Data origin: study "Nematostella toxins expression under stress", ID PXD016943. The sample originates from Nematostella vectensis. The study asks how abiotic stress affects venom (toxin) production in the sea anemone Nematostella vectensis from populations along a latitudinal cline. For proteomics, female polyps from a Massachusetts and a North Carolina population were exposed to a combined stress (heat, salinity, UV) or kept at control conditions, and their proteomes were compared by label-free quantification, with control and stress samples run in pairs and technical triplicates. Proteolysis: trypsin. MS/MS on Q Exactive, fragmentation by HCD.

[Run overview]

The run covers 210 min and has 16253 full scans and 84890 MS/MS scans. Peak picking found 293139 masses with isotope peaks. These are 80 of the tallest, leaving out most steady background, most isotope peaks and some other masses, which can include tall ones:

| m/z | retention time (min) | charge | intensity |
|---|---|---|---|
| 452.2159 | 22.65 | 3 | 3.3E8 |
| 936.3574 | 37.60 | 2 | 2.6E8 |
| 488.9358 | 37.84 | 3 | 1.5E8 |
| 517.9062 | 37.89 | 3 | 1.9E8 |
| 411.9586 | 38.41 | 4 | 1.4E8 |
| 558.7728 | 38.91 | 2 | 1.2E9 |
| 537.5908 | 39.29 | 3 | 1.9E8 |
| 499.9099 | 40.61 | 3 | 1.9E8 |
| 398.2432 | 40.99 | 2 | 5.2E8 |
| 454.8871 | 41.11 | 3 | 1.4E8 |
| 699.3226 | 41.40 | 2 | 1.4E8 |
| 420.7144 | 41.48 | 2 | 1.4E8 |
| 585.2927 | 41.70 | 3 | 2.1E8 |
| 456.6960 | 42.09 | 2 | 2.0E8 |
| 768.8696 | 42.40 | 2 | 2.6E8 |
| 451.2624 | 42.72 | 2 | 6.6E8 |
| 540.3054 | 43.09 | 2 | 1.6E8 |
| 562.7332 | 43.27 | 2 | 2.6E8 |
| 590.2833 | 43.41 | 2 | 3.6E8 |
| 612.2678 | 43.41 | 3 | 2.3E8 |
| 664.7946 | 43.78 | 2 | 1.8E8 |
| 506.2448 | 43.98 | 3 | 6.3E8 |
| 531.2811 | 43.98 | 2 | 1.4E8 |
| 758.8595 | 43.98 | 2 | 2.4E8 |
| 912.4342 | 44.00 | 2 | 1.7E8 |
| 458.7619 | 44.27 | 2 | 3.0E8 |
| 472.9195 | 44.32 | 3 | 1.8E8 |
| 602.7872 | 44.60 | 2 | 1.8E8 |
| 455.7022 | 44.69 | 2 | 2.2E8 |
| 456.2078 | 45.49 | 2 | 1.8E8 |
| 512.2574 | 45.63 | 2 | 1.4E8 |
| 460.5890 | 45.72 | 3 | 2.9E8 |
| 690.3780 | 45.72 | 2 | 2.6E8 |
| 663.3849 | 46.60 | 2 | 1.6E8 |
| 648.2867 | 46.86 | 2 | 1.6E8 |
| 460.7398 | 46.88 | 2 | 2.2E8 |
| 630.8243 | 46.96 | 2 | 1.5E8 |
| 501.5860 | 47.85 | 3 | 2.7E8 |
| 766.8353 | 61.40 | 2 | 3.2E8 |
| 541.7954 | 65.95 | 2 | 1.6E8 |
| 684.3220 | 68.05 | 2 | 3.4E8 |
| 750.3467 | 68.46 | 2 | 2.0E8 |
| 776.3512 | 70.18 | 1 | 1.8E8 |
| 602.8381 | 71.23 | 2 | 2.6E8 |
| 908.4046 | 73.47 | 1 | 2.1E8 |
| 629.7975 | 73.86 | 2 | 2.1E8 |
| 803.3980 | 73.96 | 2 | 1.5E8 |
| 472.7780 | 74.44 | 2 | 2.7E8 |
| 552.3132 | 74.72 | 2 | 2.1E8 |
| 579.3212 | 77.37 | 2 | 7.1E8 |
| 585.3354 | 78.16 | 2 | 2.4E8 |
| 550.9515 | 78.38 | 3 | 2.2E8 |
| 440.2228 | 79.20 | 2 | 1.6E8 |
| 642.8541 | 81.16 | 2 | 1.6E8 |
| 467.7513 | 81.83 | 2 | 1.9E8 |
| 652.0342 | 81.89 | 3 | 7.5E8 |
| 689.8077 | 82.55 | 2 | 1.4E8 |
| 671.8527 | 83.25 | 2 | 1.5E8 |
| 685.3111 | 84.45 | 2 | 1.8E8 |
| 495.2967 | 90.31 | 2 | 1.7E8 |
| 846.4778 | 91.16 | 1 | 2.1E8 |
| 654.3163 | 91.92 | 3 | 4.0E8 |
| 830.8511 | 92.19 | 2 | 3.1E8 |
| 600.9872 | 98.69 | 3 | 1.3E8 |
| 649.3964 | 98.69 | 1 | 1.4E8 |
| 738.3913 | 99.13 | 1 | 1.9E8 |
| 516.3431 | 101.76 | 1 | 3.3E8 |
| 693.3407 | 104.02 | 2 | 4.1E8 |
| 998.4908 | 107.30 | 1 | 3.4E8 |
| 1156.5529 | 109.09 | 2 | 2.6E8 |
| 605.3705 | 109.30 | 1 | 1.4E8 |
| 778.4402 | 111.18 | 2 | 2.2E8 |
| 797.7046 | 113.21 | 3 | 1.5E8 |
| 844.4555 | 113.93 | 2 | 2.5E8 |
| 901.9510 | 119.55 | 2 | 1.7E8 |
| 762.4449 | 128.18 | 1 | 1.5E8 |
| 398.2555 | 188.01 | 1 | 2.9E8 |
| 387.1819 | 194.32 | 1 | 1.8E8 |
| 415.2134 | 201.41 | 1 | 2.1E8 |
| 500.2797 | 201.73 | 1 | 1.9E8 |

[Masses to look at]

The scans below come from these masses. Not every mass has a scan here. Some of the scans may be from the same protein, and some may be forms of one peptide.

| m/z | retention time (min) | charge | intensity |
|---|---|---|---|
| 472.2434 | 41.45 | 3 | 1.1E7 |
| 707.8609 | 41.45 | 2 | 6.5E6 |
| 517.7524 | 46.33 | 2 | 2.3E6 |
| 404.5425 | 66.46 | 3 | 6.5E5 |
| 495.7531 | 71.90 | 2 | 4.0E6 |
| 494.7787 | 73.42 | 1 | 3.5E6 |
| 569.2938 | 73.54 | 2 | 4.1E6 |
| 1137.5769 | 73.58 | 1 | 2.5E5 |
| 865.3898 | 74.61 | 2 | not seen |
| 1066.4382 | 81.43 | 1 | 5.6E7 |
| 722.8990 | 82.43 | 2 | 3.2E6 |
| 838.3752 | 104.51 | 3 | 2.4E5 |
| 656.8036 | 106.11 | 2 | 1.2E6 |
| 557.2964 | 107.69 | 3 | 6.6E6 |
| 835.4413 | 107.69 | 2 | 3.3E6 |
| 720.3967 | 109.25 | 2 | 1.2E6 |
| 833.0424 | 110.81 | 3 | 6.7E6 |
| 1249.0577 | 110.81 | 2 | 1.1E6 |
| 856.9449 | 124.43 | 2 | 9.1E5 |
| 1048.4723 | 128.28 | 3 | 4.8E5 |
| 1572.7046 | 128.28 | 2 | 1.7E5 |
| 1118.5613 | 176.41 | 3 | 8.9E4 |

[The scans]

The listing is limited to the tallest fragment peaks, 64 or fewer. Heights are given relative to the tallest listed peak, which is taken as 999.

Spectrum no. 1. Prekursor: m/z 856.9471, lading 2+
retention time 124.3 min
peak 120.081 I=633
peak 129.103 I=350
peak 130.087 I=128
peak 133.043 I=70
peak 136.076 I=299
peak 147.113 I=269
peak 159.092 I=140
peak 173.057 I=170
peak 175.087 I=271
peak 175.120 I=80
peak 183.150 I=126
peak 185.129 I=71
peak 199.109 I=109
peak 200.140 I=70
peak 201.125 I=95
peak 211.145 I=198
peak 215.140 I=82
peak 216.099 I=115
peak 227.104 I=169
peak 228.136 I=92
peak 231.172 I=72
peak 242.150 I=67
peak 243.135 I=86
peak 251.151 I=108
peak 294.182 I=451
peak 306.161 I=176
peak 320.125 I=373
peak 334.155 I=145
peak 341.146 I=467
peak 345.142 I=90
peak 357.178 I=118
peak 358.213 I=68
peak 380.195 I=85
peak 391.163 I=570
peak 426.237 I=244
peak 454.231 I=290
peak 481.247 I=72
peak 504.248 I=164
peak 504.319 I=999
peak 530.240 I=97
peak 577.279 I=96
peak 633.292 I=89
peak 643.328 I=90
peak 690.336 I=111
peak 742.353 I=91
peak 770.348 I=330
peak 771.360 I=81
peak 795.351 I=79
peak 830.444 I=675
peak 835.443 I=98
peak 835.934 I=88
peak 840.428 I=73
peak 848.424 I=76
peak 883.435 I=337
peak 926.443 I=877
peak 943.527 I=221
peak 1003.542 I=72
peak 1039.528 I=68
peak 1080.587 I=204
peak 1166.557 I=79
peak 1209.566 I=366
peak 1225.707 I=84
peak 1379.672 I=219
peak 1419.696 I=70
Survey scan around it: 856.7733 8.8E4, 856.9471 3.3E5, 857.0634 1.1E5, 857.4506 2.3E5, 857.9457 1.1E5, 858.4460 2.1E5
Peptide: (carb)-EFALEHLPNDPLFK - 0.90
Protein: Citrate synthase (NEMVEDRAFT_v1g82156, A7RI62)
Explained peaks:
147.11 → y1
294.18 → y2
504.32 → y4
830.44 → y7
943.53 → y8
1080.59 → y9
173.06 → b1
320.13 → b2
391.16 → b3
504.25 → b4
633.29 → b5
770.35 → b6
883.44 → b7
1209.57 → b10
1419.70 → b12
129.10 → y1-H2O
130.09 → y1-NH3
742.35 → a6
848.42 → prec-NH3 2+
183.15 → internal-LP-CO
185.13 → internal-AL
211.15 → internal-LP
215.14 → internal-LE-CO
243.14 → internal-LE
251.15 → internal-HL
358.21 → internal-PLF
380.20 → internal-LEH
120.08 → immonium F

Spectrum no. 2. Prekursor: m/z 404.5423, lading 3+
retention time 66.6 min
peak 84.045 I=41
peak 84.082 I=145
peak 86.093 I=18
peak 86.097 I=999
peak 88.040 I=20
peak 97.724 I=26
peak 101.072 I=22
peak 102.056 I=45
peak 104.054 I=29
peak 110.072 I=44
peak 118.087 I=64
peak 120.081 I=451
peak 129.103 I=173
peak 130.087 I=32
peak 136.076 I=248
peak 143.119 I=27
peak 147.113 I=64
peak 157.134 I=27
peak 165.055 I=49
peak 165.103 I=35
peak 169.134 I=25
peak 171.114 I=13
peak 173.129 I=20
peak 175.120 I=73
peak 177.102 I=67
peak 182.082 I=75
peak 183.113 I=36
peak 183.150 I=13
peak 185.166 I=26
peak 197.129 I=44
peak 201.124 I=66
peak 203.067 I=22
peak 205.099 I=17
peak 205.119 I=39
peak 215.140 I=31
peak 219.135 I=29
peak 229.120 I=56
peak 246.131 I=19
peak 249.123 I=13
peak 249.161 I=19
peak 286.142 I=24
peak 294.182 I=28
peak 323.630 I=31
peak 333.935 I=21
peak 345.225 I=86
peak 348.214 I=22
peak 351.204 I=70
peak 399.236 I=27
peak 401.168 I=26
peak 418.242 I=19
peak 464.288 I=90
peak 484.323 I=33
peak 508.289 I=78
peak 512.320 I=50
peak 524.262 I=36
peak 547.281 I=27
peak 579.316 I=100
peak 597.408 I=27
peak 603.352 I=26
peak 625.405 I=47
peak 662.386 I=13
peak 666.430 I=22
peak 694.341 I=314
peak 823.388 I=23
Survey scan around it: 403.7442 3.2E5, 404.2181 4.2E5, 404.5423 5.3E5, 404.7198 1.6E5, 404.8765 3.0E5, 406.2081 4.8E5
Peptide: FQIEFEKDR - 0.60; or other - 0.40
Protein: Ig-like domain-containing protein (NEMVEDRAFT_v1g81070, A7RGM2), if the peptide is right
Explained peaks:
175.12 → y1
418.24 → y3
547.28 → y4
694.34 → y5
823.39 → y6
524.26 → y8-NH3 2+
84.05 → immonium E-H2O
84.08 → immonium K-NH3
86.10 → immonium L/I
88.04 → immonium D
101.07 → immonium Q
102.06 → immonium E
120.08 → immonium F

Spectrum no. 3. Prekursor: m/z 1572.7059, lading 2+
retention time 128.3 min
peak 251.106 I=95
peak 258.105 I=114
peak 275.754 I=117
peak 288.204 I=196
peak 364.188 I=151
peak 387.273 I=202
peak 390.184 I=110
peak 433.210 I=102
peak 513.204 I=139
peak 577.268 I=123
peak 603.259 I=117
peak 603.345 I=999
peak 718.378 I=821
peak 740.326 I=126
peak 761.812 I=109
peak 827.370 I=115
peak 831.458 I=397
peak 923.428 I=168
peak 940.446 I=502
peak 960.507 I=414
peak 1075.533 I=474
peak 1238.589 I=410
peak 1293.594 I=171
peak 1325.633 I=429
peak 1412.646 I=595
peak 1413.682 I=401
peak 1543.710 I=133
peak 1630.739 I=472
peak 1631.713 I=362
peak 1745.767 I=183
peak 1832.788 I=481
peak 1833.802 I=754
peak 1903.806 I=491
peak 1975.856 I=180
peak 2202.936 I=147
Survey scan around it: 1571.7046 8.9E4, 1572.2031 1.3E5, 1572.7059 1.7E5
Peptide: SIYSFDNLNNAASDSMSSYDELDSEVIR picked at isotope +2 - 0.95
Protein: ATP synthase subunit gamma (NEMVEDRAFT_v1g239595, A7RNI6)
Explained peaks:
288.20 → y2
387.27 → y3
603.35 → y5
718.38 → y6
831.46 → y7
960.51 → y8
1075.53 → y9
1238.59 → y10
1325.63 → y11
1412.65 → y12
1543.71 → y13
1630.74 → y14
1745.77 → y15
1832.79 → y16
1903.81 → y17
2202.94 → y20
364.19 → b3
827.37 → b7
940.45 → b8
433.21 → b4-H2O
923.43 → b8-NH3
1293.59 → b12-NH3
251.11 → internal-YS
513.20 → internal-YSFD
1833.80 → y16 isotope

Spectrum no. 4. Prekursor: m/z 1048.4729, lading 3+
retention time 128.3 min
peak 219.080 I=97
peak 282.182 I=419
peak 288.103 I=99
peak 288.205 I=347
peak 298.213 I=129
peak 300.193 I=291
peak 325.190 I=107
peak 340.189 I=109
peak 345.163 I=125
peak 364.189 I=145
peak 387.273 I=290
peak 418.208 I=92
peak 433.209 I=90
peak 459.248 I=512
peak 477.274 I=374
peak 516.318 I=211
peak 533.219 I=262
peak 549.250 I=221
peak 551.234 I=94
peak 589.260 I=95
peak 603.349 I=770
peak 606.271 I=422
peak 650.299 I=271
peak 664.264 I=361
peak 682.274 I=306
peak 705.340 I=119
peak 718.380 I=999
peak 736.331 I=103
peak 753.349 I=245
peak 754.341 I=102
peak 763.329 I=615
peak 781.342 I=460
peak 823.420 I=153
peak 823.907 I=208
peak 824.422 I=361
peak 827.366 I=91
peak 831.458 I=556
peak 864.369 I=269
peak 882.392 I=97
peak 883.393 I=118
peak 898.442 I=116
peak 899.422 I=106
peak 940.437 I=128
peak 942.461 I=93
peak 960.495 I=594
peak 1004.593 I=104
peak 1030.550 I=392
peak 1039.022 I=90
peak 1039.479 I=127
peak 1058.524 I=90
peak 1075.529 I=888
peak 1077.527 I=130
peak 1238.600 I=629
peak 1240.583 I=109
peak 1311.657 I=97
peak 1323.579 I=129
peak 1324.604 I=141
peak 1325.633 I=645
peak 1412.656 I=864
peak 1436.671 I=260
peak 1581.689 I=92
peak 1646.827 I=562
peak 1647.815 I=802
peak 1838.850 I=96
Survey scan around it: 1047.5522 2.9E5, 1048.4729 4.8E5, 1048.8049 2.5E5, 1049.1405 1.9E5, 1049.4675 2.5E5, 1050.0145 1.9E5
Peptide: SIYSFDNLNNAASDSMSSYDELDSEVIR picked at isotope +1 - 0.95
Protein: ATP synthase subunit gamma (NEMVEDRAFT_v1g239595, A7RNI6)
Explained peaks:
288.21 → y2
387.27 → y3
516.32 → y4
603.35 → y5
718.38 → y6
831.46 → y7
960.50 → y8
1075.53 → y9
1238.60 → y10
1325.63 → y11
1412.66 → y12
364.19 → b3
827.37 → b7
940.44 → b8
1058.52 → y9-NH3
864.37 → y15-H2O 2+
433.21 → b4-H2O
1581.69 → b15-H2O
219.08 → internal-SM

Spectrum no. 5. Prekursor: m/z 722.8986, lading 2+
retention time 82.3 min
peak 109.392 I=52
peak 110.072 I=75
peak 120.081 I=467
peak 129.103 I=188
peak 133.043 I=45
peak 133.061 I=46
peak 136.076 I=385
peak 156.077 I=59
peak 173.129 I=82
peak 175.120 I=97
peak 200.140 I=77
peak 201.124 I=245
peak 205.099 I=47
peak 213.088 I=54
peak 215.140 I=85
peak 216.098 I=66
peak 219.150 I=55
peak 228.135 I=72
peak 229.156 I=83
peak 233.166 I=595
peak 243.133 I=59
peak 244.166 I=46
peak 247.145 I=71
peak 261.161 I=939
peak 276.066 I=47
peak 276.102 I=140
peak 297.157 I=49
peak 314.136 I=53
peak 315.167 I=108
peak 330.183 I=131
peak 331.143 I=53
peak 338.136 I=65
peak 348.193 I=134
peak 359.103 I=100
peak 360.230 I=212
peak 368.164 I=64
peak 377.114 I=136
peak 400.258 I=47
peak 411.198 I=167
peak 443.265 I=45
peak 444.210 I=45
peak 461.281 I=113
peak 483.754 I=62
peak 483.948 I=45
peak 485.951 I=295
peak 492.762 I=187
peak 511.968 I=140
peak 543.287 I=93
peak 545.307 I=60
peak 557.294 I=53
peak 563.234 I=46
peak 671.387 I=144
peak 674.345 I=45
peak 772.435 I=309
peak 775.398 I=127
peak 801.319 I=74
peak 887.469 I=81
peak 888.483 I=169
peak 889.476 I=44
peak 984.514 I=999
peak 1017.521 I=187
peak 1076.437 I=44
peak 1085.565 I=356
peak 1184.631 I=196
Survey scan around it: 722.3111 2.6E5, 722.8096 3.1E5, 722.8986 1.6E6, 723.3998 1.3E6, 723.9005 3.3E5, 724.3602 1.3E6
Peptide: ISNIELTEGEIAR - 0.90
Protein: Ig-like domain-containing protein (NEMVEDRAFT_v1g81070, A7RGM2)
Explained peaks:
175.12 → y1
545.31 → y5
674.35 → y6
775.40 → y7
888.48 → y8
1017.52 → y9
201.12 → b2
315.17 → b3
557.29 → b5
297.16 → b3-H2O
173.13 → a2

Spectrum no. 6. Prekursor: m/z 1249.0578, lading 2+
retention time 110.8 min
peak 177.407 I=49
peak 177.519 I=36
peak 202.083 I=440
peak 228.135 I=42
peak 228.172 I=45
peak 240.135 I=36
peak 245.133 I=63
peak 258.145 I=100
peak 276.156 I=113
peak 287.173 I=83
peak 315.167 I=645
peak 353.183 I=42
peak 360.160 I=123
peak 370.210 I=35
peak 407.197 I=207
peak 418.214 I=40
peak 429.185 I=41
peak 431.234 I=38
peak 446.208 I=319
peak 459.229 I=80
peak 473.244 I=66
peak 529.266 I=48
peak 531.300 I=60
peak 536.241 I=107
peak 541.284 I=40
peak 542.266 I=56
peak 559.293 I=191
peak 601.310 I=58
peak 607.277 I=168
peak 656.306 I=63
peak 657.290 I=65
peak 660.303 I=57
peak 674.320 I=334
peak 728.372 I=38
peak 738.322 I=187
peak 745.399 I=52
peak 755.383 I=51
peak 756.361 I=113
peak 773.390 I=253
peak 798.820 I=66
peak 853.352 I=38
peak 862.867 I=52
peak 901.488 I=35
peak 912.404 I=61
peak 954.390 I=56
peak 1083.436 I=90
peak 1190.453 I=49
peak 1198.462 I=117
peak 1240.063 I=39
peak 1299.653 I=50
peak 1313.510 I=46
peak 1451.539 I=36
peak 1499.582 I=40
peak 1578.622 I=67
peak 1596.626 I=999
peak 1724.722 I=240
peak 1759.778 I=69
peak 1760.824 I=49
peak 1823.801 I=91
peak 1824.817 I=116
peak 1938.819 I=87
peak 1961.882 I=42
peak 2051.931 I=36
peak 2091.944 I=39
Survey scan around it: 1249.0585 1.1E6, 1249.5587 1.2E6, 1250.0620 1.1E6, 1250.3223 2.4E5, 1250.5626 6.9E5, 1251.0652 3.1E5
Peptide: SNIMLDVKPWDDETDMAEMEK - 0.99
Protein: Translation elongation factor EF1B beta/delta subunit guanine nucleotide exchange domain-containing protein (NEMVEDRAFT_v1g155941, A8DVB0)
Explained peaks:
276.16 → y2
407.20 → y3
536.24 → y4
607.28 → y5
738.32 → y6
853.35 → y7
954.39 → y8
1083.44 → y9
1198.46 → y10
1313.51 → y11
1499.58 → y12
1596.63 → y13
798.82 → y13 2+
1724.72 → y14
862.87 → y14 2+
1823.80 → y15
912.40 → y15 2+
1938.82 → y16
2051.93 → y17
202.08 → b2
315.17 → b3
446.21 → b4
559.29 → b5
674.32 → b6
773.39 → b7
901.49 → b8
1299.65 → b11
1759.78 → b15
1961.88 → b17
258.15 → y2-H2O
1578.62 → y13-H2O
429.19 → b4-NH3
541.28 → b5-H2O
542.27 → b5-NH3
656.31 → b6-H2O
657.29 → b6-NH3
755.38 → b7-H2O
756.36 → b7-NH3
287.17 → a3
418.21 → a4
531.30 → a5
745.40 → a7
1240.06 → prec-H2O 2+
228.14 → internal-NI
228.17 → internal-VK
245.13 → internal-IM
360.16 → internal-MLD
459.23 → internal-MLDV
473.24 → internal-IMLD
1824.82 → y15 isotope

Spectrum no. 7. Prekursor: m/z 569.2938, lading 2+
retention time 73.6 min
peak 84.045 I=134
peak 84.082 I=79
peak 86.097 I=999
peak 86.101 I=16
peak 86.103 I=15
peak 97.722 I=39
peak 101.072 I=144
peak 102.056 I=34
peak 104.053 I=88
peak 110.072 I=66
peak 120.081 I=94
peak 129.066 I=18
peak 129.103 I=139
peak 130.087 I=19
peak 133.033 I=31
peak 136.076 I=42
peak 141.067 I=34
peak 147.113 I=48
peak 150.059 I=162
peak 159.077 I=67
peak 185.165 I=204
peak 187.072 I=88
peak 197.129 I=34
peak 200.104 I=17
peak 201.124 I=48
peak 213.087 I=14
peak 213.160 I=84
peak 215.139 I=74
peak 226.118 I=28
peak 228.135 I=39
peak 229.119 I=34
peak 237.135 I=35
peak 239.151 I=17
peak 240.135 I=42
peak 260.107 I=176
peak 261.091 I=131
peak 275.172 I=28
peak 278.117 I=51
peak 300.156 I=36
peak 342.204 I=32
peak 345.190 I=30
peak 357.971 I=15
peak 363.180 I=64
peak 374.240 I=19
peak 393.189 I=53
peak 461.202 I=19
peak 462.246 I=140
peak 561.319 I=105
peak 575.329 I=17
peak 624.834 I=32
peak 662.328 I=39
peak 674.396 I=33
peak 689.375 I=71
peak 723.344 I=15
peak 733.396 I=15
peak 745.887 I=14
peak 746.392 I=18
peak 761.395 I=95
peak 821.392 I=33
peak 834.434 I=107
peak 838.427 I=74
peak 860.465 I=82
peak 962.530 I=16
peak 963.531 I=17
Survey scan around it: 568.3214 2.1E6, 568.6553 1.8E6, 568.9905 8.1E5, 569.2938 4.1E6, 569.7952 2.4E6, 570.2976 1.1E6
Peptide: ADLPQHVVQM - 0.99
Protein: Citrate synthase (NEMVEDRAFT_v1g82156, A7RI62)
Explained peaks:
150.06 → y1
278.12 → y2
838.43 → y7
187.07 → b2
300.16 → b3
662.33 → b6
761.40 → b7
860.47 → b8
260.11 → y2-H2O
261.09 → y2-NH3
821.39 → y7-NH3
159.08 → a2
733.40 → a7
201.12 → internal-DL-CO
226.12 → internal-PQ
228.14 → internal-VQ
229.12 → internal-DL
237.14 → internal-HV
363.18 → internal-PQH
462.25 → internal-PQHV
561.32 → internal-PQHVV
689.38 → internal-PQHVVQ
84.05 → immonium Q-NH3
86.10 → immonium L/I
101.07 → immonium Q
104.05 → immonium M
110.07 → immonium H

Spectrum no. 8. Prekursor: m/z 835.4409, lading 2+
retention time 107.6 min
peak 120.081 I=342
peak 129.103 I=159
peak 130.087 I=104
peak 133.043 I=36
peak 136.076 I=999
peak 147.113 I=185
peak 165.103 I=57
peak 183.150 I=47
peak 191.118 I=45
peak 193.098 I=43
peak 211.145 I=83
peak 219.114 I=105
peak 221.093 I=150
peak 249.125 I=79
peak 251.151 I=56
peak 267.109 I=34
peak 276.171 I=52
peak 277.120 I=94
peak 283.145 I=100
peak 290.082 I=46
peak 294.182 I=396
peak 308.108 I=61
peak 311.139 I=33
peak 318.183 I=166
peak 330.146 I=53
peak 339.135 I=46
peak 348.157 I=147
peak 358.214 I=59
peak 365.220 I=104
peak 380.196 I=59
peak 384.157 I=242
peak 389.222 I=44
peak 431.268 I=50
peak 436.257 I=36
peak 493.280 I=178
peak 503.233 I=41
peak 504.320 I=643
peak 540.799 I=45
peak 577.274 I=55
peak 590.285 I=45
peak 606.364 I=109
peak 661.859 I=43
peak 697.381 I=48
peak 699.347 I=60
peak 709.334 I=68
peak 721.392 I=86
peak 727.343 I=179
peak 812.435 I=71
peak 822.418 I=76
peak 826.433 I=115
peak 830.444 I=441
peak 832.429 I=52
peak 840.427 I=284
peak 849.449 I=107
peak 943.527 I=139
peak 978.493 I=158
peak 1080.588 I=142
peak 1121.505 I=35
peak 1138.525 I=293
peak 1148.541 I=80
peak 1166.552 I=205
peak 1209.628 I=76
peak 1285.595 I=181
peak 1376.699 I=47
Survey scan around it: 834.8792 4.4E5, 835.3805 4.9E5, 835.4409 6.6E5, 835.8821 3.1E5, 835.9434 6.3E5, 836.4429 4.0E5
Relative to scan 1, this peptide measures about 43.01 Da lighter. Recurring here: scan 1's y1, y2, y4, y7, y8 and y9. Shifted by that mass: that scan's b2 to 277.12, b3 to 348.16, b5 to 590.29, b6 to 727.34, b7 to 840.43.
Peptide: EFALEHLPNDPLFK - 0.99
Protein: Citrate synthase (NEMVEDRAFT_v1g82156, A7RI62)
Explained peaks:
147.11 → y1
294.18 → y2
504.32 → y4
830.44 → y7
943.53 → y8
1080.59 → y9
540.80 → y9 2+
1209.63 → y10
661.86 → y11 2+
697.38 → y12 2+
277.12 → b2
348.16 → b3
590.29 → b5
727.34 → b6
840.43 → b7
1166.55 → b10
1376.70 → b12
129.10 → y1-H2O
130.09 → y1-NH3
276.17 → y2-H2O
812.44 → y7-H2O
330.15 → b3-H2O
709.33 → b6-H2O
822.42 → b7-H2O
1148.54 → b10-H2O
249.13 → a2
699.35 → a6
826.43 → prec-H2O 2+
183.15 → internal-LP-CO
191.12 → internal-FA-CO
211.15 → internal-LP
219.11 → internal-FA
251.15 → internal-HL
267.11 → internal-EH
358.21 → internal-PLF
380.20 → internal-LEH
493.28 → internal-LEHL
120.08 → immonium F

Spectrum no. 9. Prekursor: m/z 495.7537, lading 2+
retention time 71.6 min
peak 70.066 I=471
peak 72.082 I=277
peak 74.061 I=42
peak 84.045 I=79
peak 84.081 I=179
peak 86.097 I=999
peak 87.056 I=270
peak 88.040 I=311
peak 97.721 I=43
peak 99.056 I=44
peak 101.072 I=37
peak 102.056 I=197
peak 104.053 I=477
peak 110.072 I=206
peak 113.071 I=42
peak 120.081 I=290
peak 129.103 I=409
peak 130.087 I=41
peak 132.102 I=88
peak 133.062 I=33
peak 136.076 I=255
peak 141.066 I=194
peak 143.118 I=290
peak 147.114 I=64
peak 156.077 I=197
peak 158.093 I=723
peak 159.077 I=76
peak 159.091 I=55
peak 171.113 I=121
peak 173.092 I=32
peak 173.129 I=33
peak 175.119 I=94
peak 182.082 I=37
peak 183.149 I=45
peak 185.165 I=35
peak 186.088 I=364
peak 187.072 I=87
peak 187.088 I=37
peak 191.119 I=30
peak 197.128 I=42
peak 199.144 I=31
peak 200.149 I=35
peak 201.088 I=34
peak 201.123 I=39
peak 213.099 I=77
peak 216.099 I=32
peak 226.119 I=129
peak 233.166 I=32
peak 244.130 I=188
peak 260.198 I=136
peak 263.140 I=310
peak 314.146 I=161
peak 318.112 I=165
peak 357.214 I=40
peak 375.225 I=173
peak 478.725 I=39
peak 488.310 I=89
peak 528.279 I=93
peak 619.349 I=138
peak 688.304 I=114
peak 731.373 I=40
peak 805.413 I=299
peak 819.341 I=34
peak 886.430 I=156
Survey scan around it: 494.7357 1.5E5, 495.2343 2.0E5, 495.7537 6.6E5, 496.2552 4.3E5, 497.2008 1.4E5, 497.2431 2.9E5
Peptide: NAGEMIDKL - 0.99
Protein: ATP synthase subunit gamma (NEMVEDRAFT_v1g239595, A7RNI6)
Explained peaks:
132.10 → y1
260.20 → y2
375.23 → y3
488.31 → y4
619.35 → y5
805.41 → y7
186.09 → b2
357.21 → y3-H2O
731.37 → y6-NH3
87.06 → a1
158.09 → a2
318.11 → internal-GEM
84.05 → immonium E-H2O
84.08 → immonium K-NH3
86.10 → immonium L/I
88.04 → immonium D
102.06 → immonium E
104.05 → immonium M

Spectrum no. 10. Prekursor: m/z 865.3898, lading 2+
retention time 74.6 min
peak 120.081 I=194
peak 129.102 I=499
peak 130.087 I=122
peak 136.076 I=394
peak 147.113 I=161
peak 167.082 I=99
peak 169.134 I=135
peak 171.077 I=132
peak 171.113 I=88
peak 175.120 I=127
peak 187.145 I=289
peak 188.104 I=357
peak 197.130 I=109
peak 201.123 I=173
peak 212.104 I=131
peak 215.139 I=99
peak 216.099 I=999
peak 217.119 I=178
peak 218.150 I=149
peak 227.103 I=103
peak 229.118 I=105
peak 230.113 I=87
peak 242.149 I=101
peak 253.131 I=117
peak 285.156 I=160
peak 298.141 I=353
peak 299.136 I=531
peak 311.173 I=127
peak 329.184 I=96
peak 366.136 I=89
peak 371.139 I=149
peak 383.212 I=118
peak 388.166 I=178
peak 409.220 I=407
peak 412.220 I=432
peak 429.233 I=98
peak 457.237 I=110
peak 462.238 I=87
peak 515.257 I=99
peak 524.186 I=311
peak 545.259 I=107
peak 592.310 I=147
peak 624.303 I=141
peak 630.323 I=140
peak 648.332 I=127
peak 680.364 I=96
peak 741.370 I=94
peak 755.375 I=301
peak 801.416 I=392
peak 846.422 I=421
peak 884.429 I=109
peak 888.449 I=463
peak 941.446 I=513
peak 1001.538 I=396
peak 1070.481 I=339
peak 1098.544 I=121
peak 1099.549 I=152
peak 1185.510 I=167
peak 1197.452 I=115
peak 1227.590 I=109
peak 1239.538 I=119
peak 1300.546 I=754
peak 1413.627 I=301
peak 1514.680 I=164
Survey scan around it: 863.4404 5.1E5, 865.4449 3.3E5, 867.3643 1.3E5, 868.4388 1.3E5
Peptide: NTTLDDEGEYTC(cam)IAK - 0.99
Protein: Ig-like domain-containing protein (NEMVEDRAFT_v1g81070, A7RGM2)
Explained peaks:
147.11 → y1
218.15 → y2
592.31 → y5
755.38 → y6
884.43 → y7
941.45 → y8
1070.48 → y9
1185.51 → y10
1300.55 → y11
1413.63 → y12
1514.68 → y13
216.10 → b2
545.26 → b5
129.10 → y1-H2O
130.09 → y1-NH3
201.12 → y2-NH3
299.14 → b3-H2O
412.22 → b4-H2O
188.10 → a2
187.15 → internal-TL-CO
197.13 → internal-TL-H2O
215.14 → internal-TL
229.12 → internal-LD
136.08 → immonium Y

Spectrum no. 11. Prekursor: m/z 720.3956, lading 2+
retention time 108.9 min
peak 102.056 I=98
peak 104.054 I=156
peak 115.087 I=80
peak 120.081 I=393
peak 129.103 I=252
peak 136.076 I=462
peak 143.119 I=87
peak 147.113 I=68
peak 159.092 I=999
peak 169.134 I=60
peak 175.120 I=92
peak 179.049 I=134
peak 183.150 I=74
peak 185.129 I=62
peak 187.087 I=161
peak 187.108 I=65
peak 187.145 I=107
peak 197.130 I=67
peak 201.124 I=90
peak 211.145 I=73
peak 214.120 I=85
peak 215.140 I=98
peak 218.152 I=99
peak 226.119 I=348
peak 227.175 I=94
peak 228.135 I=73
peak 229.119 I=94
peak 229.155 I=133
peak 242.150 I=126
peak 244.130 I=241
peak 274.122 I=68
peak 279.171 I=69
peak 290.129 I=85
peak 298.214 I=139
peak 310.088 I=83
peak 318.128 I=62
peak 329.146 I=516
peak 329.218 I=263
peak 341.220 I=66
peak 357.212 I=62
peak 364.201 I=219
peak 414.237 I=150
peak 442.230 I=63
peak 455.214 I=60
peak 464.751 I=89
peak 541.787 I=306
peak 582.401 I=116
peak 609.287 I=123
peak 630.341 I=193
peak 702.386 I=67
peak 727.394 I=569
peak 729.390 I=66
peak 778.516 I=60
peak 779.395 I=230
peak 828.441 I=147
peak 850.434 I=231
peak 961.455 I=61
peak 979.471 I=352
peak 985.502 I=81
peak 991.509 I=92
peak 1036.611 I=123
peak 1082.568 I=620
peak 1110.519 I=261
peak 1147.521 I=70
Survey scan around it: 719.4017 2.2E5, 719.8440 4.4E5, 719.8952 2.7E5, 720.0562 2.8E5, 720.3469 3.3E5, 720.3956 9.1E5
Peptide: VSGLPGPEVEWLR picked at isotope +1 - 0.99
Protein: Ig-like domain-containing protein (NEMVEDRAFT_v1g81070, A7RGM2)
Explained peaks:
175.12 → y1
702.39 → y5
464.75 → y7 2+
985.50 → y8
1082.57 → y9
541.79 → y9 2+
187.11 → b2
244.13 → b3
357.21 → b4
226.12 → b3-H2O
329.22 → a4
455.21 → internal-PEVE
609.29 → internal-PGPEVE
102.06 → immonium E
159.09 → immonium W

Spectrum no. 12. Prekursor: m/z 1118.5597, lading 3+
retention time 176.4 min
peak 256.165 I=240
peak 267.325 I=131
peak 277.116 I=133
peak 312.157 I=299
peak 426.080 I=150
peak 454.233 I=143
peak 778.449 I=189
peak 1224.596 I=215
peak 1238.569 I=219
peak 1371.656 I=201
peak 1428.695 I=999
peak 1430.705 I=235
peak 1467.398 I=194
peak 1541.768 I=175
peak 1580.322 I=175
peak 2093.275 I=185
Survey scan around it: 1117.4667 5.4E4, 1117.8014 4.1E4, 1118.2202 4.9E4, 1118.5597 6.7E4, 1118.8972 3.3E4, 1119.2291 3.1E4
Peptide: VAPVDPNKDWSANLATMLGFEDAMFTELLR picked at isotope +2 - 0.50; or VAPVDPN(deam)KDWSANLATMLGFEDAMFTELLR picked at isotope +1 - 0.05; or VAPVDPNKDWSAN(deam)LATMLGFEDAMFTELLR picked at isotope +1 - 0.05; or other - 0.40
The 1 Da shift has two readings: isotope or deamidation.
Protein: Citrate synthase (NEMVEDRAFT_v1g82156, A7RI62), if the peptide is right
Explained peaks, taking the likeliest candidate:
778.45 → y6
1224.60 → y10
1371.66 → y11
1428.70 → y12
1541.77 → y13
312.16 → internal-PVD

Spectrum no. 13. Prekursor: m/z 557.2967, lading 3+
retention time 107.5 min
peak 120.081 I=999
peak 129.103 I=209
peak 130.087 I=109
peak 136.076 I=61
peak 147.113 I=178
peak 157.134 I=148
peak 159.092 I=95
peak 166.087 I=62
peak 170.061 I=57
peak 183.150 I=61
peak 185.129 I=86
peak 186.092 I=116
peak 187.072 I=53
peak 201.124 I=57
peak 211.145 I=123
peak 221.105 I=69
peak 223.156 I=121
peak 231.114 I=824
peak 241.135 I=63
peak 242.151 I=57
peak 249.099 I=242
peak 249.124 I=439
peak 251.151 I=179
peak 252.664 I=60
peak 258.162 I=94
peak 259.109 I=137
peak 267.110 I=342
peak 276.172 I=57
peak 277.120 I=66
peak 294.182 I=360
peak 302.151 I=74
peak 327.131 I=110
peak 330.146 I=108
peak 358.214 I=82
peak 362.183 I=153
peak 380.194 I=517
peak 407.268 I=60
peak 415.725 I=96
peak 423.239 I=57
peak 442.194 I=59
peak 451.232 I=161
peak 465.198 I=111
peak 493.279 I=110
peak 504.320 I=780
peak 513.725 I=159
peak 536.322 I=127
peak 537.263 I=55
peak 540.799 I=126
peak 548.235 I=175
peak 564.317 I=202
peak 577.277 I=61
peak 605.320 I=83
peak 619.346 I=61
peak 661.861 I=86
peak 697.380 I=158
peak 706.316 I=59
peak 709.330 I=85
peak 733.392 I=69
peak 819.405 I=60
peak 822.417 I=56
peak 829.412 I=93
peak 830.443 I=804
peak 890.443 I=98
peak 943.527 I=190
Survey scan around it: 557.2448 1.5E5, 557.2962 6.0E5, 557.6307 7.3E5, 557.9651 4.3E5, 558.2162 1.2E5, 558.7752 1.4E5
The same neutral mass as scan 8, in a different charge state and at about the same time. The peaks in common include scan 8's y1, y2, y4, y7, y8, y9 2+, y11 2+ and y12 2+.
Peptide: EFALEHLPNDPLFK - 0.99
Protein: Citrate synthase (NEMVEDRAFT_v1g82156, A7RI62)
Explained peaks:
147.11 → y1
294.18 → y2
407.27 → y3
504.32 → y4
252.66 → y4 2+
619.35 → y5
733.39 → y6
830.44 → y7
415.73 → y7 2+
943.53 → y8
540.80 → y9 2+
605.32 → y10 2+
661.86 → y11 2+
697.38 → y12 2+
277.12 → b2
129.10 → y1-H2O
130.09 → y1-NH3
276.17 → y2-H2O
259.11 → b2-H2O
330.15 → b3-H2O
709.33 → b6-H2O
822.42 → b7-H2O
249.12 → a2
157.13 → internal-AL-CO
183.15 → internal-LP-CO
185.13 → internal-AL
211.15 → internal-LP
223.16 → internal-HL-CO
249.10 → internal-EH-H2O
251.15 → internal-HL
267.11 → internal-EH
327.13 → internal-PND
358.21 → internal-PLF
362.18 → internal-LEH-H2O
380.19 → internal-LEH
451.23 → internal-ALEH
493.28 → internal-LEHL
120.08 → immonium F

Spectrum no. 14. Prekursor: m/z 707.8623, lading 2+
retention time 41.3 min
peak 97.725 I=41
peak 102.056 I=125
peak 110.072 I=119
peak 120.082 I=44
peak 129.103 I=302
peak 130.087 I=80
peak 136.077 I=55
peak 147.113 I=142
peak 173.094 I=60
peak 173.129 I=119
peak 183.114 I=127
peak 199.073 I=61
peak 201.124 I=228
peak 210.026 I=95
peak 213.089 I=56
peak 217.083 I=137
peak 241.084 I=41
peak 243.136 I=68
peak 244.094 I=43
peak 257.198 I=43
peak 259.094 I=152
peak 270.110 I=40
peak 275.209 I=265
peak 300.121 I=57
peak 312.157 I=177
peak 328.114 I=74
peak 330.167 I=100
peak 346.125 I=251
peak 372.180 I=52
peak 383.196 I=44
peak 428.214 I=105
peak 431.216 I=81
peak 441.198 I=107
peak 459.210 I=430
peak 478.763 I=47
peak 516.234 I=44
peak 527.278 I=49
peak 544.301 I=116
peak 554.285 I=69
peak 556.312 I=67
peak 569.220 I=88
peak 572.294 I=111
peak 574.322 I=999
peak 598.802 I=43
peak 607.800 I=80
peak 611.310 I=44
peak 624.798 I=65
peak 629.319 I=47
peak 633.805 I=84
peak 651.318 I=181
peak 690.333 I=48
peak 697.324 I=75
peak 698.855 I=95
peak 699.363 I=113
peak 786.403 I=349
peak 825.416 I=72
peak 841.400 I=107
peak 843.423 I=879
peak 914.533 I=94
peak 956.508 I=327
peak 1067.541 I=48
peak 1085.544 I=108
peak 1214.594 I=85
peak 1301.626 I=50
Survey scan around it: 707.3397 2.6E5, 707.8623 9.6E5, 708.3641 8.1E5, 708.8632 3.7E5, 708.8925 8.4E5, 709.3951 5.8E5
Peptide: LSEELGPDPSDKK - 0.99
Protein: Citrate synthase (NEMVEDRAFT_v1g82156, A7RI62)
Explained peaks:
147.11 → y1
275.21 → y2
574.32 → y5
786.40 → y7
843.42 → y8
956.51 → y9
1085.54 → y10
1214.59 → y11
607.80 → y11 2+
1301.63 → y12
651.32 → y12 2+
201.12 → b2
330.17 → b3
459.21 → b4
572.29 → b5
629.32 → b6
841.40 → b8
129.10 → y1-H2O
130.09 → y1-NH3
257.20 → y2-H2O
556.31 → y5-H2O
825.42 → y8-H2O
1067.54 → y10-H2O
183.11 → b2-H2O
312.16 → b3-H2O
441.20 → b4-H2O
554.29 → b5-H2O
611.31 → b6-H2O
173.13 → a2
431.22 → a4
544.30 → a5
698.86 → prec-H2O 2+
199.07 → internal-SE-H2O
213.09 → internal-PD
217.08 → internal-SE
241.08 → internal-EE-H2O
243.14 → internal-EL
259.09 → internal-EE
270.11 → internal-GPD
300.12 → internal-DPS
328.11 → internal-SEE-H2O
346.13 → internal-SEE
372.18 → internal-EEL
383.20 → internal-LGPD
428.21 → internal-PSDK
102.06 → immonium E
699.36 → prec-H2O 2+ isotope

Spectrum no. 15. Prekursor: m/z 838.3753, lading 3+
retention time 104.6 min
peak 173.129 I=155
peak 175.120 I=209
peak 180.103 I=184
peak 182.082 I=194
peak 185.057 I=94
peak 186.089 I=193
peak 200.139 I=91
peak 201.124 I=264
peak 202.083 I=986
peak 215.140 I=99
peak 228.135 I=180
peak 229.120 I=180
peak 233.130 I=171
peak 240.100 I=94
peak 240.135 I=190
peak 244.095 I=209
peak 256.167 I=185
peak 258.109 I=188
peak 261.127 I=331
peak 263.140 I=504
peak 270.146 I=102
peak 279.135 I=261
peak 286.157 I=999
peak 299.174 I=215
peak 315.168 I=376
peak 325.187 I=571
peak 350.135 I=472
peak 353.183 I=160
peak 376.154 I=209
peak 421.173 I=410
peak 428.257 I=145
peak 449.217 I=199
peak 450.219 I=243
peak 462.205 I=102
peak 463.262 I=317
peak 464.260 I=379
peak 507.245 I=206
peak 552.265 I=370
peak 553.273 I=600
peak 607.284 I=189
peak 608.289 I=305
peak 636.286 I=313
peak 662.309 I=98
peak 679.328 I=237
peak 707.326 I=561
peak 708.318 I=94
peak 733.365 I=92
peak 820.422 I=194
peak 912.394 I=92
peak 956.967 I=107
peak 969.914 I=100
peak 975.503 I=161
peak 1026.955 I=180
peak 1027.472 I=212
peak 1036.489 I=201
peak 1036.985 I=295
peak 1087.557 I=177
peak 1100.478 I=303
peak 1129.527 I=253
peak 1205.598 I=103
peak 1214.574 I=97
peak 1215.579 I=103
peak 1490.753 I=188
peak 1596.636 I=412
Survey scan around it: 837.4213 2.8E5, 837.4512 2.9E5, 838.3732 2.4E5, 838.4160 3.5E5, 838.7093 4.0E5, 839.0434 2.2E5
Compared with scan 6, this peptide measures about 16.00 Da heavier. The peaks in common include scan 6's b2, b3, y5, y13 and y15 2+. Shifted by that mass: scan 6's b4 to 462.21.
Peptide: SNIM(ox)LDVKPWDDETDMAEMEK - 0.90
Protein: Translation elongation factor EF1B beta/delta subunit guanine nucleotide exchange domain-containing protein (NEMVEDRAFT_v1g155941, A8DVB0)
Explained peaks:
607.28 → y5
1596.64 → y13
912.39 → y15 2+
969.91 → y16 2+
202.08 → b2
315.17 → b3
462.21 → b4
185.06 → b2-NH3
707.33 → b12-NH3 2+

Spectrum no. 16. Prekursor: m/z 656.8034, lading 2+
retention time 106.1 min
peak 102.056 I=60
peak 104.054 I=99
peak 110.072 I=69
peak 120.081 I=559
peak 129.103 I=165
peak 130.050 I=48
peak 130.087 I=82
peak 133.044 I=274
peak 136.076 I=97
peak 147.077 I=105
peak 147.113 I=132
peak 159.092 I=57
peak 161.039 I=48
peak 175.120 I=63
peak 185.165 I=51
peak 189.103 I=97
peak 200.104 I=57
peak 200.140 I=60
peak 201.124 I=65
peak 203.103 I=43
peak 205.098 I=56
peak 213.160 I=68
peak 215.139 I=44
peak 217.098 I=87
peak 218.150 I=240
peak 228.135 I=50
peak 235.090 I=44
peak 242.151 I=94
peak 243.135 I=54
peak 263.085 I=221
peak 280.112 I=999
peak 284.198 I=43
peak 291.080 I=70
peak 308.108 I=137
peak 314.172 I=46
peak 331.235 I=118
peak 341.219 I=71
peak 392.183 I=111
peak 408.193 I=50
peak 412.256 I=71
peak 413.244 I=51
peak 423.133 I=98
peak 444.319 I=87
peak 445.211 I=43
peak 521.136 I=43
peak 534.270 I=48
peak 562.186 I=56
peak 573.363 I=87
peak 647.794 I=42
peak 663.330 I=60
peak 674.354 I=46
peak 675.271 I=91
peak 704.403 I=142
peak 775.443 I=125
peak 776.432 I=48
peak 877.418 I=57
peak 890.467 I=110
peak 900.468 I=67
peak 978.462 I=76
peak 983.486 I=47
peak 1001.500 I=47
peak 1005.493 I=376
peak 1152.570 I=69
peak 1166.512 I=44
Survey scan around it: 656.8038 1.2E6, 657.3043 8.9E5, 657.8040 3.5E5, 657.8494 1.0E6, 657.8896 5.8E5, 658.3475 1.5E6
Peptide: C(cam)FDDAMELIAK - 0.99
Protein: Citrate synthase (NEMVEDRAFT_v1g82156, A7RI62)
Explained peaks:
147.11 → y1
218.15 → y2
331.24 → y3
444.32 → y4
573.36 → y5
704.40 → y6
775.44 → y7
890.47 → y8
1005.49 → y9
1152.57 → y10
308.11 → b2
423.13 → b3
129.10 → y1-H2O
130.09 → y1-NH3
200.14 → y2-H2O
201.12 → y2-NH3
133.04 → a1
280.11 → a2
647.79 → prec-H2O 2+
215.14 → internal-EL-CO
243.14 → internal-EL
445.21 → internal-AMEL
102.06 → immonium E
104.05 → immonium M
120.08 → immonium F

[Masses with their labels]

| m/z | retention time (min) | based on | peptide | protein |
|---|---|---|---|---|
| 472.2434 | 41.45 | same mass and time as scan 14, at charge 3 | LSEELGPDPSDKK | Citrate synthase (A7RI62) |
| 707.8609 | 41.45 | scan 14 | LSEELGPDPSDKK | Citrate synthase (A7RI62) |
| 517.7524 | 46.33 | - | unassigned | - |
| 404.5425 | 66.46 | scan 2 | FQIEFEKDR (uncertain) | Ig-like domain-containing protein (A7RGM2), if the peptide is right |
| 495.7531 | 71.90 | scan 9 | NAGEMIDKL | ATP synthase subunit gamma (A7RNI6) |
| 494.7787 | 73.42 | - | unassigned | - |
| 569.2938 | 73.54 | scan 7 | ADLPQHVVQM | Citrate synthase (A7RI62) |
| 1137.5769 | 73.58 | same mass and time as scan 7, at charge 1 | ADLPQHVVQM | Citrate synthase (A7RI62) |
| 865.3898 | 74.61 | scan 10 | NTTLDDEGEYTC(cam)IAK | Ig-like domain-containing protein (A7RGM2) |
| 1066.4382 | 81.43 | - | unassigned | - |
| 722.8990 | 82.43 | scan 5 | ISNIELTEGEIAR | Ig-like domain-containing protein (A7RGM2) |
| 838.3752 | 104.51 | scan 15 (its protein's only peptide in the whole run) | SNIM(ox)LDVKPWDDETDMAEMEK | Translation elongation factor EF1B beta/delta subunit guanine nucleotide exchange domain-containing protein (A8DVB0) (rests on one peptide) |
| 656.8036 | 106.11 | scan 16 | C(cam)FDDAMELIAK | Citrate synthase (A7RI62) |
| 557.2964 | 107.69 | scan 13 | EFALEHLPNDPLFK | Citrate synthase (A7RI62) |
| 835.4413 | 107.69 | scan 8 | EFALEHLPNDPLFK | Citrate synthase (A7RI62) |
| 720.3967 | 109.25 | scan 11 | VSGLPGPEVEWLR picked at isotope +1 | Ig-like domain-containing protein (A7RGM2) |
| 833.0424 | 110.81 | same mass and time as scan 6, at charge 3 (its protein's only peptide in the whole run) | SNIMLDVKPWDDETDMAEMEK | Translation elongation factor EF1B beta/delta subunit guanine nucleotide exchange domain-containing protein (A8DVB0) (rests on one peptide) |
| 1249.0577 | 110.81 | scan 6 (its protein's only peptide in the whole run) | SNIMLDVKPWDDETDMAEMEK | Translation elongation factor EF1B beta/delta subunit guanine nucleotide exchange domain-containing protein (A8DVB0) (rests on one peptide) |
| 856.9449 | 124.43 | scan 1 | (carb)-EFALEHLPNDPLFK | Citrate synthase (A7RI62) |
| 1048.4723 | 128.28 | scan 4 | SIYSFDNLNNAASDSMSSYDELDSEVIR picked at isotope +1 | ATP synthase subunit gamma (A7RNI6) |
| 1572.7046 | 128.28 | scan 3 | SIYSFDNLNNAASDSMSSYDELDSEVIR picked at isotope +2 | ATP synthase subunit gamma (A7RNI6) |
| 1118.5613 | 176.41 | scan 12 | VAPVDPNKDWSANLATMLGFEDAMFTELLR picked at isotope +2 (only a guess) | Citrate synthase (A7RI62), if the peptide is right |

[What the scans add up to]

- Scans 1, 7, 8, 13, 14 and 16: 4 peptides of Citrate synthase (NEMVEDRAFT_v1g82156, A7RI62). These scans cover residues 114-123, 167-177, 283-295 and 330-343 of its 431 residues. Scan 12 may belong here too.
- Scans 3, 4 and 9: 2 peptides of ATP synthase subunit gamma (NEMVEDRAFT_v1g239595, A7RNI6). These scans cover residues 198-225 and 261-269 of its 295 residues.
- Scans 5, 10 and 11: 3 peptides of Ig-like domain-containing protein (NEMVEDRAFT_v1g81070, A7RGM2). These scans cover residues 325-339, 383-395 and 462-474 of its 545 residues. Scan 2 may belong here too.